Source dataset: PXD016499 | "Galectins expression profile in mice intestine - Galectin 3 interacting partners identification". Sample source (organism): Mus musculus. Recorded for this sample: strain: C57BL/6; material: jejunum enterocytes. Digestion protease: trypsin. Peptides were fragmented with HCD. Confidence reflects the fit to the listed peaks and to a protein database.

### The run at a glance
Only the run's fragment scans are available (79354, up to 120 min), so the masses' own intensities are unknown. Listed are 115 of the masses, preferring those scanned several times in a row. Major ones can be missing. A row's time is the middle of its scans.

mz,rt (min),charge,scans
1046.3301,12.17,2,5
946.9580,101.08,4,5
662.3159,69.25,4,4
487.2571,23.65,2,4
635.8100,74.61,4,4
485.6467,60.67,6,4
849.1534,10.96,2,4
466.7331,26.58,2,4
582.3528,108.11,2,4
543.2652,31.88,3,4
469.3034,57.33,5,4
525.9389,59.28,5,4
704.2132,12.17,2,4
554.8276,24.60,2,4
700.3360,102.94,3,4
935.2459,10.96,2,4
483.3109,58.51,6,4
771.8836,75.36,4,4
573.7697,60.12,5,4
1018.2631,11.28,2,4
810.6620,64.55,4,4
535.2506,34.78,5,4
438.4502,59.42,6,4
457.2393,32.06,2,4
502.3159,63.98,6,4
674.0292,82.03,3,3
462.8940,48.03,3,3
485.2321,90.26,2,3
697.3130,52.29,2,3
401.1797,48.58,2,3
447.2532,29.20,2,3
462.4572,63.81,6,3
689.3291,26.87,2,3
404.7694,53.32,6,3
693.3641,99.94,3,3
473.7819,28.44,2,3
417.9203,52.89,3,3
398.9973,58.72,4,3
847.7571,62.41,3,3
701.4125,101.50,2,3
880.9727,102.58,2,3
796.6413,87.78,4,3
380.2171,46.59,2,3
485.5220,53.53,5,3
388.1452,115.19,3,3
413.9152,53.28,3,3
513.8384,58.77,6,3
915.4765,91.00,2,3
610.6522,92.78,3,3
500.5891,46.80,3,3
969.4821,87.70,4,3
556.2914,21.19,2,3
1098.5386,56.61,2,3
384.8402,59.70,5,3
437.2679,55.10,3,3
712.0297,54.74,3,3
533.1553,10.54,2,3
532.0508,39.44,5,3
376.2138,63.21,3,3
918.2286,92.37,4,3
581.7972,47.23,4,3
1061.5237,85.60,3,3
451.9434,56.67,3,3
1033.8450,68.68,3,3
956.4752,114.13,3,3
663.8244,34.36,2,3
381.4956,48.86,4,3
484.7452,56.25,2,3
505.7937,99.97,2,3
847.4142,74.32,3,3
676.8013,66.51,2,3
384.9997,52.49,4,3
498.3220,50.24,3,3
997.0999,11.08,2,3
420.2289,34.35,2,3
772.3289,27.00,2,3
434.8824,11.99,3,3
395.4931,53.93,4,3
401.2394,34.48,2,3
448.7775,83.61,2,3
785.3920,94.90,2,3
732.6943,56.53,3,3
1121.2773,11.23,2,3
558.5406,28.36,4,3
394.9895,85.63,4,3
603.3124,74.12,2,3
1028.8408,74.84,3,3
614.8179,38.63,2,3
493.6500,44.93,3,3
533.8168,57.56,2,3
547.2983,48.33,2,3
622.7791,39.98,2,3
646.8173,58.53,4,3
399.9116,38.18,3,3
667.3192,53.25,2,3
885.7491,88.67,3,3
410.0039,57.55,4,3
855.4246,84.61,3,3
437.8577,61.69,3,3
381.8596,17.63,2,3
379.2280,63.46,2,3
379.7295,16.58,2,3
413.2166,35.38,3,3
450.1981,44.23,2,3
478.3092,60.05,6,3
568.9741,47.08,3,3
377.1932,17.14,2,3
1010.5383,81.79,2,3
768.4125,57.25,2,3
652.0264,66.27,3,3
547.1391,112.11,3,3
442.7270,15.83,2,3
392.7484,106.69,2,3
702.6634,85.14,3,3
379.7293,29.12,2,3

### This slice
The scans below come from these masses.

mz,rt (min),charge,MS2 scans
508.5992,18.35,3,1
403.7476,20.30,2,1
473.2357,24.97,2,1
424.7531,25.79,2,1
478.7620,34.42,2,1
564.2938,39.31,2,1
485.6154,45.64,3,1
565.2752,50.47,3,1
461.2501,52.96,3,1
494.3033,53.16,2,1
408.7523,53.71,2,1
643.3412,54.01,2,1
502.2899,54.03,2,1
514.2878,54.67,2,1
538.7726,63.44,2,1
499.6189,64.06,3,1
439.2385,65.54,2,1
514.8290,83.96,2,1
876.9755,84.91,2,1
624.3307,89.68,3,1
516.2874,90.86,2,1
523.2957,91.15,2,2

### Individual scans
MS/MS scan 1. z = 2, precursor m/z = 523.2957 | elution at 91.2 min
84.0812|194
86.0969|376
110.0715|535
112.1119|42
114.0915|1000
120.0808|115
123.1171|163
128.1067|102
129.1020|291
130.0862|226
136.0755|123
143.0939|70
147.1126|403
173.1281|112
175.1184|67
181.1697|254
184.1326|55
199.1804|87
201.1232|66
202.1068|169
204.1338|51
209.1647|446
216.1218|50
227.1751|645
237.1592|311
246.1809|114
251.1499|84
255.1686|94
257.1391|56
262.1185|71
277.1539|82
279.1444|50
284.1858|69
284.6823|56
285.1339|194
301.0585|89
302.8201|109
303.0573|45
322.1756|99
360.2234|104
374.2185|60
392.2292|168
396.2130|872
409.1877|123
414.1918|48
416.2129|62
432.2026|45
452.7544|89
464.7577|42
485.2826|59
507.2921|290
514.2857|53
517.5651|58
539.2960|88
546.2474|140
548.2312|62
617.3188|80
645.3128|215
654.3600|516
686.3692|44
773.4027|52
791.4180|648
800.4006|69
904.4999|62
Candidate: [Acetyl]-VLHFFNVK [80%]
Annotation: a1 at 114.0915 | y6^2 at 396.2130 | y6 at 791.4180 | a2 at 227.1751 | Imm-H at 110.0715 | y5 at 654.3600 | y1 at 147.1126 | Imm-L/I at 86.0969 | b2-H2O at 237.1592 | y1-H2O at 129.1020 | y4 at 507.2921 | y1-NH3 at 130.0862 | int. HF at 285.1339 | Imm-K-NH3 at 84.0812 | b3 at 392.2292 | int. HFFN at 546.2474 | int. FFN at 409.1877 | Imm-F at 120.0808 | y2 at 246.1809 | y3 at 360.2234 | b2 at 255.1686 | y7^2 at 452.7544 | b4 at 539.2960 | int. LH at 251.1499 | int. FN at 262.1185 | b6 at 800.4006 | y7 at 904.4999 | b3-H2O at 374.2185 | int. HF-CO at 257.1391 | p-H2O^2 at 514.2857 | int. HFF at 432.2026 | b5 at 686.3692

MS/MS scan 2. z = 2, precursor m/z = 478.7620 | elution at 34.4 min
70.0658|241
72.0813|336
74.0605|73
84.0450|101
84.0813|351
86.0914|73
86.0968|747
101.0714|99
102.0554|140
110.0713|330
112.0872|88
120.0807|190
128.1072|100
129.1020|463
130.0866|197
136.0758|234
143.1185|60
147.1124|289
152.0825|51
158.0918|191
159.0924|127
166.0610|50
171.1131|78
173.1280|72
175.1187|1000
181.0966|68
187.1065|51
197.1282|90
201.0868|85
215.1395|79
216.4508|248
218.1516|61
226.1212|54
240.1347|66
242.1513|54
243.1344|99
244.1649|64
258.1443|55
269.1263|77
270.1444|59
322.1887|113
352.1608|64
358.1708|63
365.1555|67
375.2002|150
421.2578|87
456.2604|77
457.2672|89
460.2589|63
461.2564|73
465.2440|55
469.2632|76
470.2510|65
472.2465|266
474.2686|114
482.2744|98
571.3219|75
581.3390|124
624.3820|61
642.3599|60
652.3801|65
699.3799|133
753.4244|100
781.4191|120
Candidate: GSLGAVPAER [99%]
Annotation: y1 at 175.1187 | Imm-L/I at 86.0968 | Imm-V at 72.0813 | y4 at 472.2465 | Imm-P at 70.0658 | y1-NH3 at 158.0918 | y3 at 375.2002 | Imm-E at 102.0554 | y7 at 699.3799 | Imm-E-H2O at 84.0450 | Imm-R-NH3 at 112.0872 | y5 at 571.3219 | b3-H2O at 240.1347 | p-NH3^2 at 470.2510 | y3-NH3 at 358.1708 | y6 at 642.3599 | b3 at 258.1443 | int. LGA at 242.1513

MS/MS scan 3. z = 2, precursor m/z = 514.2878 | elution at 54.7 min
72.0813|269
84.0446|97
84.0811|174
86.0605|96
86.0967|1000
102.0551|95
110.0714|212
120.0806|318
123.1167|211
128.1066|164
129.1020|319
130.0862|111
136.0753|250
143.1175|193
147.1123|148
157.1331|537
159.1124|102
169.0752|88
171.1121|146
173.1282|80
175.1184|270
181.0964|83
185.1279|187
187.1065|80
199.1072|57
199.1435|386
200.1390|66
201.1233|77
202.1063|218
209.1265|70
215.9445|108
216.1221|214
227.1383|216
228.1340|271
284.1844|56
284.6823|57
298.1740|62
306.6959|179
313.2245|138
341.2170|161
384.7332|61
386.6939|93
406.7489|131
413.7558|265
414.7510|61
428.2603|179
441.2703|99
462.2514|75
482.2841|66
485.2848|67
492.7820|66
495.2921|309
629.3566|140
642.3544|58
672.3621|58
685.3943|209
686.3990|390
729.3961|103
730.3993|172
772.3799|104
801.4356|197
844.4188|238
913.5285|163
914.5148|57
Candidate: [Acetyl]-ALATFVAHR [65%]
Annotation: Imm-L/I at 86.0967 | a2 at 199.1435 | Imm-F at 120.0806 | y1 at 175.1184 | Imm-V at 72.0813 | b2 at 227.1383 | Imm-H at 110.0714 | y7 at 801.4356 | y6 at 730.3993 | y5 at 629.3566 | a1 at 86.0605 | b2-H2O at 209.1265 | y4 at 482.2841 | b3 at 298.1740 | y8 at 914.5148

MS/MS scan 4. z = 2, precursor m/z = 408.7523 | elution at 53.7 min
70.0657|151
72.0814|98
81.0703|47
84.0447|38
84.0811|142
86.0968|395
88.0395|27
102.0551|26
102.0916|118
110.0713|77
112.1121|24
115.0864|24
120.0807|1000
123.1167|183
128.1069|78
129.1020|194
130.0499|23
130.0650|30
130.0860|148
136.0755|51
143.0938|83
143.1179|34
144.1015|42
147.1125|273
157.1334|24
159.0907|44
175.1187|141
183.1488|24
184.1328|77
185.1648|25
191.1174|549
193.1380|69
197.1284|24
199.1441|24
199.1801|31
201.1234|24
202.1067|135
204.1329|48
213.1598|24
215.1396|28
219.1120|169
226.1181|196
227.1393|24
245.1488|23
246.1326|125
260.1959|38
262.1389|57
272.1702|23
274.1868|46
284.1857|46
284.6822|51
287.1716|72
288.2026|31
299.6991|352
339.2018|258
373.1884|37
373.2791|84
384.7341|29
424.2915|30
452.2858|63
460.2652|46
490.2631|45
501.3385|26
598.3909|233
Candidate: FAPQLLK [98%]
Annotation: Imm-F at 120.0807 | a2 at 191.1174 | Imm-L/I at 86.0968 | y5^2 at 299.6991 | y1 at 147.1125 | int. PQL at 339.2018 | y5 at 598.3909 | int. PQ at 226.1181 | y1-H2O at 129.1020 | b2 at 219.1120 | Imm-P at 70.0657 | y1-NH3 at 130.0860 | Imm-K-NH3 at 84.0811 | y3 at 373.2791 | int. PQLL at 452.2858 | y2 at 260.1959 | Imm-Q-NH3 at 84.0447 | y4 at 501.3385

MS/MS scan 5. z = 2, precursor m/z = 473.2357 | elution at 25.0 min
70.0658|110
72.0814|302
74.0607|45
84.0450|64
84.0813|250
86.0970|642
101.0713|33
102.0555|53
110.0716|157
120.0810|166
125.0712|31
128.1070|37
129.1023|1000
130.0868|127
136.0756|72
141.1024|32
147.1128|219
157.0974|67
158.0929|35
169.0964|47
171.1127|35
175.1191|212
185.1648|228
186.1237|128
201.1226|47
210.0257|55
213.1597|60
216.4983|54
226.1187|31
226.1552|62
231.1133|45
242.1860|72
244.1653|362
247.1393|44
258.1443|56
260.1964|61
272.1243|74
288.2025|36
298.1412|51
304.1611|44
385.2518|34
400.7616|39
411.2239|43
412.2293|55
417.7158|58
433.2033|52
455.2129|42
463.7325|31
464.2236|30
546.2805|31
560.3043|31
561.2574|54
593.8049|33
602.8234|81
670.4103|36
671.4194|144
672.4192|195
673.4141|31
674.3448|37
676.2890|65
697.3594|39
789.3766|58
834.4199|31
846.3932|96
Candidate: VGDLQEER [99%]
Annotation: a2 at 129.1023 | Imm-L/I at 86.0970 | Imm-V at 72.0814 | y1 at 175.1191 | y7 at 846.3932 | b3 at 272.1243 | b2 at 157.0974 | Imm-E-H2O at 84.0450 | y6 at 789.3766 | y4 at 561.2574 | Imm-E at 102.0555 | y3 at 433.2033 | y2 at 304.1611 | y5 at 674.3448 | y1-NH3 at 158.0929 | Imm-Q at 101.0713 | p-H2O^2 at 464.2236

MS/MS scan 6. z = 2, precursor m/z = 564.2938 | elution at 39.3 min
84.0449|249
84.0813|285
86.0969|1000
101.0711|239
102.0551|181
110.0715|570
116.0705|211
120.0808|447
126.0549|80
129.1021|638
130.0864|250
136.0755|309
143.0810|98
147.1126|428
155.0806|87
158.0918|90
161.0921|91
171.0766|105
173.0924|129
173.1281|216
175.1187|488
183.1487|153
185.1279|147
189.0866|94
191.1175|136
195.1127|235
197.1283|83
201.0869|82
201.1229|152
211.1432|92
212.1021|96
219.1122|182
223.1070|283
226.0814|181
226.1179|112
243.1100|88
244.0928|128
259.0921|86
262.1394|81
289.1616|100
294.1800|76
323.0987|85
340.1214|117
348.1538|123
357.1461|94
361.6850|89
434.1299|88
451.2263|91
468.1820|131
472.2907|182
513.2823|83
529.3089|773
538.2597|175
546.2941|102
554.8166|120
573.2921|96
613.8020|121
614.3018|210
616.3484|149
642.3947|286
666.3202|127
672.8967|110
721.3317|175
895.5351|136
Candidate: ENNQIGPSLR [99%]
Annotation: Imm-L/I at 86.0969 | y5 at 529.3089 | y1 at 175.1187 | y6 at 642.3947 | Imm-E-H2O at 84.0449 | Imm-Q at 101.0711 | y4 at 472.2907 | a1 at 102.0551 | b2-H2O at 226.0814 | b4-H2O at 468.1820 | b2 at 244.0928 | b3-H2O at 340.1214 | y1-NH3 at 158.0918

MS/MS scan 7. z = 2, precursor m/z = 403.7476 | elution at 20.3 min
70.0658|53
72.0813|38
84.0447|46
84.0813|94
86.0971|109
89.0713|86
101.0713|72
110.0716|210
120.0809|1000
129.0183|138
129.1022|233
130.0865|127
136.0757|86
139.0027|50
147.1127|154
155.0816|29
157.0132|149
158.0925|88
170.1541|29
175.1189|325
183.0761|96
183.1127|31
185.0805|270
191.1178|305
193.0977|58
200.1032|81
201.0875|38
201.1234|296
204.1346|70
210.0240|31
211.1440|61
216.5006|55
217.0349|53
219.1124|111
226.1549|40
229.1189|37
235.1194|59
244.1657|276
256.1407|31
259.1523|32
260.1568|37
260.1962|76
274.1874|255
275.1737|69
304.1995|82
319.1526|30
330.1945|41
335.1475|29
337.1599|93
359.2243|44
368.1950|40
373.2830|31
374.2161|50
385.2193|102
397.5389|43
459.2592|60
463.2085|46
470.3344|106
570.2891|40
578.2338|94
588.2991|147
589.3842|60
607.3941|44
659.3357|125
Candidate: AQHPLLK [99%]
Annotation: y1-H2O at 129.1022 | Imm-H at 110.0716 | y1 at 147.1127 | y1-NH3 at 130.0865 | Imm-L/I at 86.0971 | y4 at 470.3344 | b2-NH3 at 183.0761 | Imm-K-NH3 at 84.0813 | b3 at 337.1599 | y5^2 at 304.1995 | b2 at 200.1032 | y2 at 260.1962 | Imm-Q at 101.0713 | Imm-P at 70.0658 | Imm-Q-NH3 at 84.0447 | y5 at 607.3941 | y3 at 373.2830 | b3-H2O at 319.1526

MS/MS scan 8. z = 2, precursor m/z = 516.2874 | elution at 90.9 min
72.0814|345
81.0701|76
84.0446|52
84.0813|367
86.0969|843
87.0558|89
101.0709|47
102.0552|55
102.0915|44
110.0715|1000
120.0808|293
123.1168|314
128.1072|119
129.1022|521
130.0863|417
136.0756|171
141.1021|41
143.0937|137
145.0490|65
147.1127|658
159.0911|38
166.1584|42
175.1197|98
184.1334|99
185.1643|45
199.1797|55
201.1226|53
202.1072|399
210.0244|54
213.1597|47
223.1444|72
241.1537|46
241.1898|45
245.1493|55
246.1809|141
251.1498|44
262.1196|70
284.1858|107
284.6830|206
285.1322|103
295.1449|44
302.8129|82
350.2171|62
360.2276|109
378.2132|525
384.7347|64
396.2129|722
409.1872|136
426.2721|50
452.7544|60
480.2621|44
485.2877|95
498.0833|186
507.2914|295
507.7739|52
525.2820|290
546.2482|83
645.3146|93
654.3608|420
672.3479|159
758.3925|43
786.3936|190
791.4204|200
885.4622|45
Candidate: [Formyl]-VLHFFNVK [85%]
Annotation: Imm-H at 110.0715 | Imm-L/I at 86.0969 | y6^2 at 396.2129 | y1 at 147.1127 | b3 at 378.2132 | y1-H2O at 129.1022 | y5 at 654.3608 | y1-NH3 at 130.0863 | Imm-K-NH3 at 84.0813 | Imm-V at 72.0814 | y4 at 507.2914 | Imm-F at 120.0808 | b4 at 525.2820 | y6 at 791.4204 | b6 at 786.3936 | b5 at 672.3479 | y2 at 246.1809 | int. FFN at 409.1872 | y3 at 360.2276 | int. HF at 285.1322 | Imm-N at 87.0558 | int. HFFN at 546.2482 | b2-H2O at 223.1444 | int. FN at 262.1196 | a3 at 350.2171 | y7^2 at 452.7544 | p-NH3^2 at 507.7739 | a2 at 213.1597 | b2 at 241.1537 | b7 at 885.4622 | int. LH at 251.1498 | int. FF at 295.1449 | a6 at 758.3925

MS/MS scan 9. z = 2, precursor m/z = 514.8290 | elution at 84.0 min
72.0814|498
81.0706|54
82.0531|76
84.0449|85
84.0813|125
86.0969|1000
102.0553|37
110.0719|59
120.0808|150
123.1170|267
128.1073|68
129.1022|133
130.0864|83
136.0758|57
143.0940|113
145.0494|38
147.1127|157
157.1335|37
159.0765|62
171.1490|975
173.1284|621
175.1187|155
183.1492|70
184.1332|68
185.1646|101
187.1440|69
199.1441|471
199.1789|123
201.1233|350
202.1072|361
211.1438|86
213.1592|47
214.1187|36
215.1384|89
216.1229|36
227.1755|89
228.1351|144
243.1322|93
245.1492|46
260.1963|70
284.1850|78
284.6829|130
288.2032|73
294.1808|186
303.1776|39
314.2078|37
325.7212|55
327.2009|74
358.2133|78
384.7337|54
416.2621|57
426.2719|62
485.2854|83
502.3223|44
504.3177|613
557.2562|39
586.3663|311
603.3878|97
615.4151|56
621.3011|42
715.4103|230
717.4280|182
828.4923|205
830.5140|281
Candidate: VVINVPIFK [99%]
Annotation: Imm-L/I at 86.0969 | a2 at 171.1490 | y4 at 504.3177 | Imm-V at 72.0814 | b2 at 199.1441 | y7 at 830.5140 | y2 at 294.1808 | y6 at 717.4280 | y1 at 147.1127 | Imm-F at 120.0808 | int. IN at 228.1351 | y1-H2O at 129.1022 | Imm-K-NH3 at 84.0813 | int. VI-CO at 185.1646 | y5 at 603.3878 | int. PI at 211.1438 | y1-NH3 at 130.0864 | int. PIF at 358.2133 | int. VIN at 327.2009 | int. PI-CO at 183.1492 | b4 at 426.2719 | int. VI at 213.1592 | int. NV at 214.1187

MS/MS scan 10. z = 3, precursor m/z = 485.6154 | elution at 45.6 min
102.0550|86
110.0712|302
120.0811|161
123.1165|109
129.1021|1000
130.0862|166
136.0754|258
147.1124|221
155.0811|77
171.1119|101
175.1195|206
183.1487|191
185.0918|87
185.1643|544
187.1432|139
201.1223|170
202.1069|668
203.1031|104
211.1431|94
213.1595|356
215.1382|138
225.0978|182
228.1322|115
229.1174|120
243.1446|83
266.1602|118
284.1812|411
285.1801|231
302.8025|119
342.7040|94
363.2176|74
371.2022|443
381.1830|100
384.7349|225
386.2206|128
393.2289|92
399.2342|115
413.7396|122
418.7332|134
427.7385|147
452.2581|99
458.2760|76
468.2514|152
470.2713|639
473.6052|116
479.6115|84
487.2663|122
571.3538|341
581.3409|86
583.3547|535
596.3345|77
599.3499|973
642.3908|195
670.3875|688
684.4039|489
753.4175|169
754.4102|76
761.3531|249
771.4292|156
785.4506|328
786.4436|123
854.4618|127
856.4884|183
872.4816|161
Candidate: RLESIATTLVSHK [99%]
Annotation: y1-H2O at 129.1021 | b5 at 599.3499 | b6 at 670.3875 | y4 at 470.2713 | int. LV-CO at 185.1643 | y5 at 583.3547 | y6 at 684.4039 | y3 at 371.2022 | int. LV at 213.1595 | a5 at 571.3538 | y7 at 785.4506 | Imm-H at 110.0712 | y1 at 147.1124 | a6 at 642.3908 | y8 at 856.4884 | int. SH at 225.0978 | int. SI at 201.1223 | b7-H2O at 753.4175 | y1-NH3 at 130.0862 | b8 at 872.4816 | b7 at 771.4292 | b4-H2O at 468.2514 | b8-H2O^2 at 427.7385 | int. TL-CO at 187.1432 | int. TL at 215.1382 | b7^2 at 386.2206 | y2-H2O at 266.1602 | b3 at 399.2342 | int. TT at 203.1031 | y4-H2O at 452.2581 | y6^2 at 342.7040 | y7^2 at 393.2289 | int. TT-H2O at 185.0918 | Imm-E at 102.0550 | b5-H2O at 581.3409 | p-H2O^3 at 479.6115 | b7-NH3 at 754.4102

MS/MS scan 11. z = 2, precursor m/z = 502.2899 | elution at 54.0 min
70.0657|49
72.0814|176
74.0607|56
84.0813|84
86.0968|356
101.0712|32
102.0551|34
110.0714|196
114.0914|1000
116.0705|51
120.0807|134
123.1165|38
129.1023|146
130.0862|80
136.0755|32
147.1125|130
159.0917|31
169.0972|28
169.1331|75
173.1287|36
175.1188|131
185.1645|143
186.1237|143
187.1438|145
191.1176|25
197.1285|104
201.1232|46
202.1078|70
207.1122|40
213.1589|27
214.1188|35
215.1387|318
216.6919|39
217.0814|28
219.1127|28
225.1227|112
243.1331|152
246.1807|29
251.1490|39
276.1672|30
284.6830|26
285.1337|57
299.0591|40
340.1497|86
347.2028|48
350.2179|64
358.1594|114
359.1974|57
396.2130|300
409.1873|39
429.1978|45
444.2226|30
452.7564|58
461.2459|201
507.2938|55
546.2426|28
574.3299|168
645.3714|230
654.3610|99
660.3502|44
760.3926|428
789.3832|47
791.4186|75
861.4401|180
Compared with scan 8, this peptide measures about 28.00 Da lighter. Shared peaks include scan 8's y1, y2, y4, y5, y6, y6^2 and y7^2. Moved by the same mass: that scan's b2 to 213.1589, b3 to 350.2179.
Candidate: VLHFFNVK [99%]
Annotation: Imm-L/I at 86.0968 | y6^2 at 396.2130 | Imm-H at 110.0714 | Imm-V at 72.0814 | y1-H2O at 129.1023 | a2 at 185.1645 | Imm-F at 120.0807 | y1 at 147.1125 | y5 at 654.3610 | Imm-K-NH3 at 84.0813 | y1-NH3 at 130.0862 | y6 at 791.4186 | b3 at 350.2179 | y7^2 at 452.7564 | y4 at 507.2938 | int. FFN at 409.1873 | y2 at 246.1807 | int. HFFN at 546.2426 | b2 at 213.1589

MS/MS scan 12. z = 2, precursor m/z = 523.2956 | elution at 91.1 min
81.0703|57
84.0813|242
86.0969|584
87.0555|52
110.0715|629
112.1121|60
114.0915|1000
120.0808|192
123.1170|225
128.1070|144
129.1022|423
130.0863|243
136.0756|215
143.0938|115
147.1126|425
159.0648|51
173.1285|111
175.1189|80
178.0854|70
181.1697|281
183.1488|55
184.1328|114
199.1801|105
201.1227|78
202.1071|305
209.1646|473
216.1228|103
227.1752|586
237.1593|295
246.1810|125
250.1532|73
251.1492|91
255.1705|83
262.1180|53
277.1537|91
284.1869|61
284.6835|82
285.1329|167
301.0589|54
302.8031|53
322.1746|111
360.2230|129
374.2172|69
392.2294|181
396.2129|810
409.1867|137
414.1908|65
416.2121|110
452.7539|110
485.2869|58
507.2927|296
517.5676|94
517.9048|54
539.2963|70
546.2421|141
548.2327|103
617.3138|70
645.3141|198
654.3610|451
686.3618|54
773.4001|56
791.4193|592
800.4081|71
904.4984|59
Against scan 11, the neutral mass is about 42.01 Da heavier. Shared peaks include that scan's y1, y2, y4, y5, y6, y6^2 and y7^2. Shifted by that mass: that scan's b2 to 255.1705, b3 to 392.2294.
Candidate: [Acetyl]-VLHFFNVK [85%]
Annotation: a1 at 114.0915 | y6^2 at 396.2129 | Imm-H at 110.0715 | y6 at 791.4193 | a2 at 227.1752 | Imm-L/I at 86.0969 | y5 at 654.3610 | y1 at 147.1126 | y1-H2O at 129.1022 | y4 at 507.2927 | b2-H2O at 237.1593 | y1-NH3 at 130.0863 | Imm-K-NH3 at 84.0813 | Imm-F at 120.0808 | b3 at 392.2294 | int. HF at 285.1329 | int. HFFN at 546.2421 | int. FFN at 409.1867 | y3 at 360.2230 | y2 at 246.1810 | y7^2 at 452.7539 | int. LH at 251.1492 | b2 at 255.1705 | b6 at 800.4081 | b4 at 539.2963 | b3-H2O at 374.2172 | y7 at 904.4984 | b5 at 686.3618 | int. FN at 262.1180 | Imm-N at 87.0555

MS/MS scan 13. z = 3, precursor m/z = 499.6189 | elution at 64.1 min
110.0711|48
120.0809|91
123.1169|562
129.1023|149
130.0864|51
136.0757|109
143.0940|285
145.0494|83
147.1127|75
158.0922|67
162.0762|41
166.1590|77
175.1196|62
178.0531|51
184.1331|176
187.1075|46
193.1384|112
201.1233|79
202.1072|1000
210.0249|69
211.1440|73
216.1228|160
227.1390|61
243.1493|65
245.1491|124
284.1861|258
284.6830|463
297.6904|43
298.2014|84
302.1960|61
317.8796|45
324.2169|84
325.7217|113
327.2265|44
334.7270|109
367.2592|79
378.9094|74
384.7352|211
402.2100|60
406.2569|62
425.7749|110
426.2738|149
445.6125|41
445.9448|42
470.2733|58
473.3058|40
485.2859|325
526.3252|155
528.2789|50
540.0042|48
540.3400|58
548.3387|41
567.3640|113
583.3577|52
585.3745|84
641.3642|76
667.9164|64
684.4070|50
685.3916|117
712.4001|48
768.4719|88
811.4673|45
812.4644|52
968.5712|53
Candidate: [Acetyl]-RLESIATTLVSHK [30%]
Annotation: y9^2 at 485.2859 | y1-H2O at 129.1023 | b5 at 641.3642 | y1 at 147.1127 | y4 at 470.2733 | y5 at 583.3577 | y1-NH3 at 130.0864 | y6 at 684.4070 | b4 at 528.2789 | Imm-H at 110.0711 | b6 at 712.4001

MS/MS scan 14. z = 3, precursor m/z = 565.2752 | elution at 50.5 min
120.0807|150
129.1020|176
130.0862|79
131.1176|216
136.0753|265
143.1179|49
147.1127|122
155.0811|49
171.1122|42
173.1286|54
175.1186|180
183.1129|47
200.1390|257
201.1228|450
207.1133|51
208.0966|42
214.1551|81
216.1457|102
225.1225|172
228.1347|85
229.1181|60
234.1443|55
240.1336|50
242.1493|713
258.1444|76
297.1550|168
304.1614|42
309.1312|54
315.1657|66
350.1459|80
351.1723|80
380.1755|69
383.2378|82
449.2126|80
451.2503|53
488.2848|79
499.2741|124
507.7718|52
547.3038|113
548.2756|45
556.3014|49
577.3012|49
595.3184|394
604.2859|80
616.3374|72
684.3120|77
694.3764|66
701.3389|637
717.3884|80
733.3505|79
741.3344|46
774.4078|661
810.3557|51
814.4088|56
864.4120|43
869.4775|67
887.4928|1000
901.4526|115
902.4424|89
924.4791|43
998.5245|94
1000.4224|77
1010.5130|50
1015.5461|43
Candidate: DIGNHFGC[Carbamidomethyl]VVPDHVK [99%]
Annotation: a2 at 201.1228 | y5 at 595.3184 | y1-H2O at 129.1020 | Imm-F at 120.0807 | y1 at 147.1127 | y3 at 383.2378 | int. VPDH at 449.2126 | int. PDH at 350.1459 | y13^2 at 733.3505 | y1-NH3 at 130.0862 | b9 at 1000.4224 | b6 at 684.3120 | a3 at 258.1444 | y6 at 694.3764 | b2 at 229.1181 | int. GNH at 309.1312 | y9 at 1010.5130 | y5-H2O at 577.3012 | b7 at 741.3344

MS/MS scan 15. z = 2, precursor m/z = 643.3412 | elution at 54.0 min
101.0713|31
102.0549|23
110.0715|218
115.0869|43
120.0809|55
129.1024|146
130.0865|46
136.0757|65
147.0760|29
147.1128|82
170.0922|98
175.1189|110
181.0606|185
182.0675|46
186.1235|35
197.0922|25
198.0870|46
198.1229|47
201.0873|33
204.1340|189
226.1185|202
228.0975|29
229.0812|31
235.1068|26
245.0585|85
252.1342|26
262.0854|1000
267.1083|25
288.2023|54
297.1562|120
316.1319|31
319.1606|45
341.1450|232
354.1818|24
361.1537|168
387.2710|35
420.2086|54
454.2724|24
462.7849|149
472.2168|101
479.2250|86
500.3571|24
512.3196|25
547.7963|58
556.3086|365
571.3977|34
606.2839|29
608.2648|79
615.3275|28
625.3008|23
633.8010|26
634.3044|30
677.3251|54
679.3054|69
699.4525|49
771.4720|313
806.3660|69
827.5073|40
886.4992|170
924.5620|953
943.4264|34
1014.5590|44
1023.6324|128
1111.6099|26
Candidate: SSPQDPTTLALR [99%]
Annotation: y10^2 at 556.3086 | y7 at 771.4720 | y8 at 886.4992 | y1 at 175.1189 | y10-NH3^2 at 547.7963 | y2 at 288.2023 | y9 at 1014.5590 | Imm-Q at 101.0713 | a2 at 147.0760 | y10 at 1111.6099
Further peaks fit a co-eluting peptide: NM[Oxidation]VPQQALVIR, charge 2, m/z 642.86; its peaks: b2 at 262.0854 | b3 at 361.1537 | y3 at 387.2710 | y4 at 500.3571 | y6 at 699.4525 | y7 at 827.5073 | y8 at 924.5620 | y9 at 1023.6324

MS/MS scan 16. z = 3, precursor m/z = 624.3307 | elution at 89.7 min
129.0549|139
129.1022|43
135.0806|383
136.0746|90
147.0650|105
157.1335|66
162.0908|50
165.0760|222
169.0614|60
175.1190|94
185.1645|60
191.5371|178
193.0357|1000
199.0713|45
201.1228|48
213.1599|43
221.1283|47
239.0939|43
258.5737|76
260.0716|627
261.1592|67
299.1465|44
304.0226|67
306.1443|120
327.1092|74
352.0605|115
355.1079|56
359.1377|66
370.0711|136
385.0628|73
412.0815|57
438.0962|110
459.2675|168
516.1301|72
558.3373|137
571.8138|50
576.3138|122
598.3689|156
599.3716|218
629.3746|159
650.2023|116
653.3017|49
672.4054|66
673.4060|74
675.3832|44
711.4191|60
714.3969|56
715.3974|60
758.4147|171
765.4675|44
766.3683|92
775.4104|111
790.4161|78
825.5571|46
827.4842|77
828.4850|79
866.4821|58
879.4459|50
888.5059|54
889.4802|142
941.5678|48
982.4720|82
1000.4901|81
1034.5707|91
Candidate: ALWEHLSYLEAVNAVR [90%]
Annotation: y7 at 758.4147 | y4 at 459.2675 | y6 at 629.3746 | y5 at 558.3373 | y1 at 175.1190 | y9 at 1034.5707 | Imm-Y at 136.0746 | b8-H2O at 982.4720 | b8 at 1000.4901 | a2 at 157.1335

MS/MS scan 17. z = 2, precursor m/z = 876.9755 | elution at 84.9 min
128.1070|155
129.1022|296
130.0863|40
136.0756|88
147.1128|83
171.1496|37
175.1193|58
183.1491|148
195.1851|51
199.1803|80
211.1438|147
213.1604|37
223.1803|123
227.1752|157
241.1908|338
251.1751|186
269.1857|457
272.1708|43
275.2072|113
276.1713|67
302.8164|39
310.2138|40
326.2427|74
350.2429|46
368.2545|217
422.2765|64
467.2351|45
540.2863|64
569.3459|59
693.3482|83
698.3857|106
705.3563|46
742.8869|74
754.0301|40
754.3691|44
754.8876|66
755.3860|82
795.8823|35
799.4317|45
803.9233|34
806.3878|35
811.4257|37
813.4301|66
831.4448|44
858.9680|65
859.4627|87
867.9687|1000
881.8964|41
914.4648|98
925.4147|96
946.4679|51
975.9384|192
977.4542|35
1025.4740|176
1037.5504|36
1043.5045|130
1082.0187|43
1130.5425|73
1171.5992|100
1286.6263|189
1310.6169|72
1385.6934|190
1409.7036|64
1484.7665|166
Candidate: [Acetyl]-LLVVDKETDEFFKK [75%]
Annotation: p-H2O^2 at 867.9687 | b2 at 269.1857 | a2 at 241.1908 | y1-H2O at 129.1022 | b3 at 368.2545 | y11 at 1385.6934 | y10 at 1286.6263 | b2-H2O at 251.1751 | y12 at 1484.7665 | a1 at 128.1070 | y8 at 1043.5045 | y2 at 275.2072 | y5 at 698.3857 | y9 at 1171.5992 | y7 at 914.4648 | y11^2 at 693.3482 | y1 at 147.1128 | y12^2 at 742.8869 | int. FK at 276.1713 | y3 at 422.2765 | y4 at 569.3459 | b3-H2O at 350.2429 | y13^2 at 799.4317 | y1-NH3 at 130.0863 | int. LV at 213.1604 | b9-H2O at 1037.5504 | b13^2 at 803.9233

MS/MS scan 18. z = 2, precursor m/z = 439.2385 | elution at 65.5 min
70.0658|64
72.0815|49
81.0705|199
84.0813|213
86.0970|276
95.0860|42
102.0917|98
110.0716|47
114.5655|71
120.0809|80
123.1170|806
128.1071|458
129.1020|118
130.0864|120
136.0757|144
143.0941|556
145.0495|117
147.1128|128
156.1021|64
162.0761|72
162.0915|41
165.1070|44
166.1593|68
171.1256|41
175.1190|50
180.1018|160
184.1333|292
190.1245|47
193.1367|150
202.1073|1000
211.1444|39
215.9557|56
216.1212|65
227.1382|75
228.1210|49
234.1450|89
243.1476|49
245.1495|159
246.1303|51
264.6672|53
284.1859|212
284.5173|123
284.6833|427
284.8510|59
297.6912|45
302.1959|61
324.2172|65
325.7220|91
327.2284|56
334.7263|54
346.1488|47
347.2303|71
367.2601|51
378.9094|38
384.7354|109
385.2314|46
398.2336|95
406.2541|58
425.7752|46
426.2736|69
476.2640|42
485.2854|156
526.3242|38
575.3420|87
Candidate: [Acetyl]-LM[Oxidation]VELSK [75%]
Annotation: a1 at 128.1071 | Imm-L/I at 86.0970 | Imm-K-NH3 at 84.0813 | y1 at 147.1128 | y1-NH3 at 130.0864 | y1-H2O at 129.1020 | y2 at 234.1450 | y5 at 575.3420 | y3 at 347.2303 | b1 at 156.1021 | Imm-V at 72.0815

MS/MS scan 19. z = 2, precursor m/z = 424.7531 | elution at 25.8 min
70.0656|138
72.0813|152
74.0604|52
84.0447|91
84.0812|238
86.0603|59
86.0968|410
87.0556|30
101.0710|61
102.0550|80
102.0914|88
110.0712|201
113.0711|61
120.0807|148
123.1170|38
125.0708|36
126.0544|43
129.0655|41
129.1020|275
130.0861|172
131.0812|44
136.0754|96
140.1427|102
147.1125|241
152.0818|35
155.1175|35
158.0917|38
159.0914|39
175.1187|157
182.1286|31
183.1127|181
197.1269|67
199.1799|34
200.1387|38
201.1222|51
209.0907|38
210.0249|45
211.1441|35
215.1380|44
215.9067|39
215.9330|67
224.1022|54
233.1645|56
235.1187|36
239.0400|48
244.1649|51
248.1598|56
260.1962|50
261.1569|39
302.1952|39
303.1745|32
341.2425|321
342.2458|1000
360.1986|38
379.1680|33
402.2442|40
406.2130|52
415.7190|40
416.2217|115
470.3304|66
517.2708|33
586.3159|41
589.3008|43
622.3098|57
Candidate: not identified

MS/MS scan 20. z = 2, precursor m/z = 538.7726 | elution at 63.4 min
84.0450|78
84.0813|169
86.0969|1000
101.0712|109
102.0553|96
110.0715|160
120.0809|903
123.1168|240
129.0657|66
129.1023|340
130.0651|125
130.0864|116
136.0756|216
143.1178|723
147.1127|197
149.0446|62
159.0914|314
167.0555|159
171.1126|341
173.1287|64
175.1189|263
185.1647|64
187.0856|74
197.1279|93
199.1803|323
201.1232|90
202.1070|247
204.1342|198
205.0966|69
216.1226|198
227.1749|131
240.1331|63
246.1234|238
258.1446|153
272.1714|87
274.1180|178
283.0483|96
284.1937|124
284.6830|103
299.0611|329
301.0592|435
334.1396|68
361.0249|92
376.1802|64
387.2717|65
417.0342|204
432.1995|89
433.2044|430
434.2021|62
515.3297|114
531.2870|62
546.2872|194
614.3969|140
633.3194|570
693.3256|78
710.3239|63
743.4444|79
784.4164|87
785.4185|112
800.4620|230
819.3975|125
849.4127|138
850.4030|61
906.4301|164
Candidate: GLSWSIGGDGK [99%]
Annotation: Imm-L/I at 86.0969 | a2 at 143.1178 | y7 at 633.3194 | y5 at 433.2044 | b2 at 171.1126 | y1-H2O at 129.1023 | Imm-W at 159.0914 | y2 at 204.1342 | y1 at 147.1127 | y6 at 546.2872 | Imm-K-NH3 at 84.0813 | y9 at 906.4301 | b3 at 258.1446 | y8 at 819.3975 | y1-NH3 at 130.0864 | y4 at 376.1802 | b3-H2O at 240.1331

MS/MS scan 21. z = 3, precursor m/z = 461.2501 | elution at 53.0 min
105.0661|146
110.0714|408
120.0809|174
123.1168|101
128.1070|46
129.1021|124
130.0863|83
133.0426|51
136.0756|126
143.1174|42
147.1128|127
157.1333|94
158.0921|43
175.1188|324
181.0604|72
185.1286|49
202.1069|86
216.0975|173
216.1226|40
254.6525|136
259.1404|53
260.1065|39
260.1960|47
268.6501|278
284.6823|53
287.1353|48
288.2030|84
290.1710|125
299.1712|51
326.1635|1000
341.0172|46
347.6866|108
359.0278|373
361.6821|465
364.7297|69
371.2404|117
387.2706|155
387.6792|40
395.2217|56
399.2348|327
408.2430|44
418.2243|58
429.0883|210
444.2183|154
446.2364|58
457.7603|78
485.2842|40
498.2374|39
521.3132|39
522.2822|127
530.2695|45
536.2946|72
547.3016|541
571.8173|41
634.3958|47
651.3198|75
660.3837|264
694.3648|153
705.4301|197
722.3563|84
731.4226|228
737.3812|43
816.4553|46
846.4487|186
Candidate: FAPGTTFLC[Carbamidomethyl]VIR [90%]
Annotation: y4 at 547.3016 | y1 at 175.1188 | y5 at 660.3837 | Imm-F at 120.0809 | y3 at 387.2706 | y2 at 288.2030 | b7 at 722.3563 | y7-NH3^2 at 446.2364 | Imm-C(cam) at 133.0426 | y4-NH3 at 530.2695 | y1-NH3 at 158.0921

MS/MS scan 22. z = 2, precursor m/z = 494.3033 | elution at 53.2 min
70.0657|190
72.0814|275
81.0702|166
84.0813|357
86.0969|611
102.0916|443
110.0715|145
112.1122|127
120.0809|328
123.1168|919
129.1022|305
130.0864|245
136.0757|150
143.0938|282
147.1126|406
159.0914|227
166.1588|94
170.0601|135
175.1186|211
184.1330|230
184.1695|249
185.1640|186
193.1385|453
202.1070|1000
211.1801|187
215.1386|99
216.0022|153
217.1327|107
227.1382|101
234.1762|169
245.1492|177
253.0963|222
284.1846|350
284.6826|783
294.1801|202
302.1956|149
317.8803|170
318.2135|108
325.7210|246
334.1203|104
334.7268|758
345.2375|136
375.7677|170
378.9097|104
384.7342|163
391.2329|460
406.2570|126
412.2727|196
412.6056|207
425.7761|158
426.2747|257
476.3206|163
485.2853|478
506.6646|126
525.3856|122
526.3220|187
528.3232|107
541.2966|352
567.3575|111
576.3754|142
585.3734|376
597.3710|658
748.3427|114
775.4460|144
Candidate: VLIRDPFK [98%]
Annotation: b5 at 597.3710 | Imm-L/I at 86.0969 | y3 at 391.2329 | y1 at 147.1126 | Imm-K-NH3 at 84.0813 | Imm-F at 120.0809 | y1-H2O at 129.1022 | Imm-V at 72.0814 | y1-NH3 at 130.0864 | y2 at 294.1801 | Imm-P at 70.0657 | a2 at 185.1640 | y6 at 775.4460

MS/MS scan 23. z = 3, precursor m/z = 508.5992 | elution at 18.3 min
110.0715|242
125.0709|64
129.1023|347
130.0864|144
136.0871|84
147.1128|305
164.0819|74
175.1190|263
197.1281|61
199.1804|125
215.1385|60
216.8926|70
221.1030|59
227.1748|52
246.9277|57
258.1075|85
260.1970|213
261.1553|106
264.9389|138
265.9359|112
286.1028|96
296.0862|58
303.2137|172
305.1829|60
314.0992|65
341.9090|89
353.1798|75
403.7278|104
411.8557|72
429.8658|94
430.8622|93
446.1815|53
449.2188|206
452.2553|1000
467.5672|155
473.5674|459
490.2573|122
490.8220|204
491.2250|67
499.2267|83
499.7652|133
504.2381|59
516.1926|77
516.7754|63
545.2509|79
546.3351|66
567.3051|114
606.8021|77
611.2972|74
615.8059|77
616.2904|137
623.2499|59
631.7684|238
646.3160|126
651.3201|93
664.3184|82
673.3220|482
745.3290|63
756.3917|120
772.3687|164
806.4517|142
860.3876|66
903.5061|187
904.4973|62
Candidate: not identified

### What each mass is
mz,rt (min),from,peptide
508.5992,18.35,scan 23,unassigned
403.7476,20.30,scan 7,AQHPLLK
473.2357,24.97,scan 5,VGDLQEER
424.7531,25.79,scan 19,unassigned
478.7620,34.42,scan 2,GSLGAVPAER
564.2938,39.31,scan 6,ENNQIGPSLR
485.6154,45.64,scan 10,RLESIATTLVSHK
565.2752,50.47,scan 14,DIGNHFGC[Carbamidomethyl]VVPDHVK
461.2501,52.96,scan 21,FAPGTTFLC[Carbamidomethyl]VIR
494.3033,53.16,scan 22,VLIRDPFK
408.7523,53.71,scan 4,FAPQLLK
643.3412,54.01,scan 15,SSPQDPTTLALR
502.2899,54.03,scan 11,VLHFFNVK
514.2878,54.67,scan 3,[Acetyl]-ALATFVAHR (uncertain)
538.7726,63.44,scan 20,GLSWSIGGDGK
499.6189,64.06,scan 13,[Acetyl]-RLESIATTLVSHK (only a guess)
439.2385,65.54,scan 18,[Acetyl]-LM[Oxidation]VELSK (uncertain)
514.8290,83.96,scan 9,VVINVPIFK
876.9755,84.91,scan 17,[Acetyl]-LLVVDKETDEFFKK (uncertain)
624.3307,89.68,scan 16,ALWEHLSYLEAVNAVR
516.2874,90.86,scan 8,[Formyl]-VLHFFNVK
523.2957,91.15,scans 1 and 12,[Acetyl]-VLHFFNVK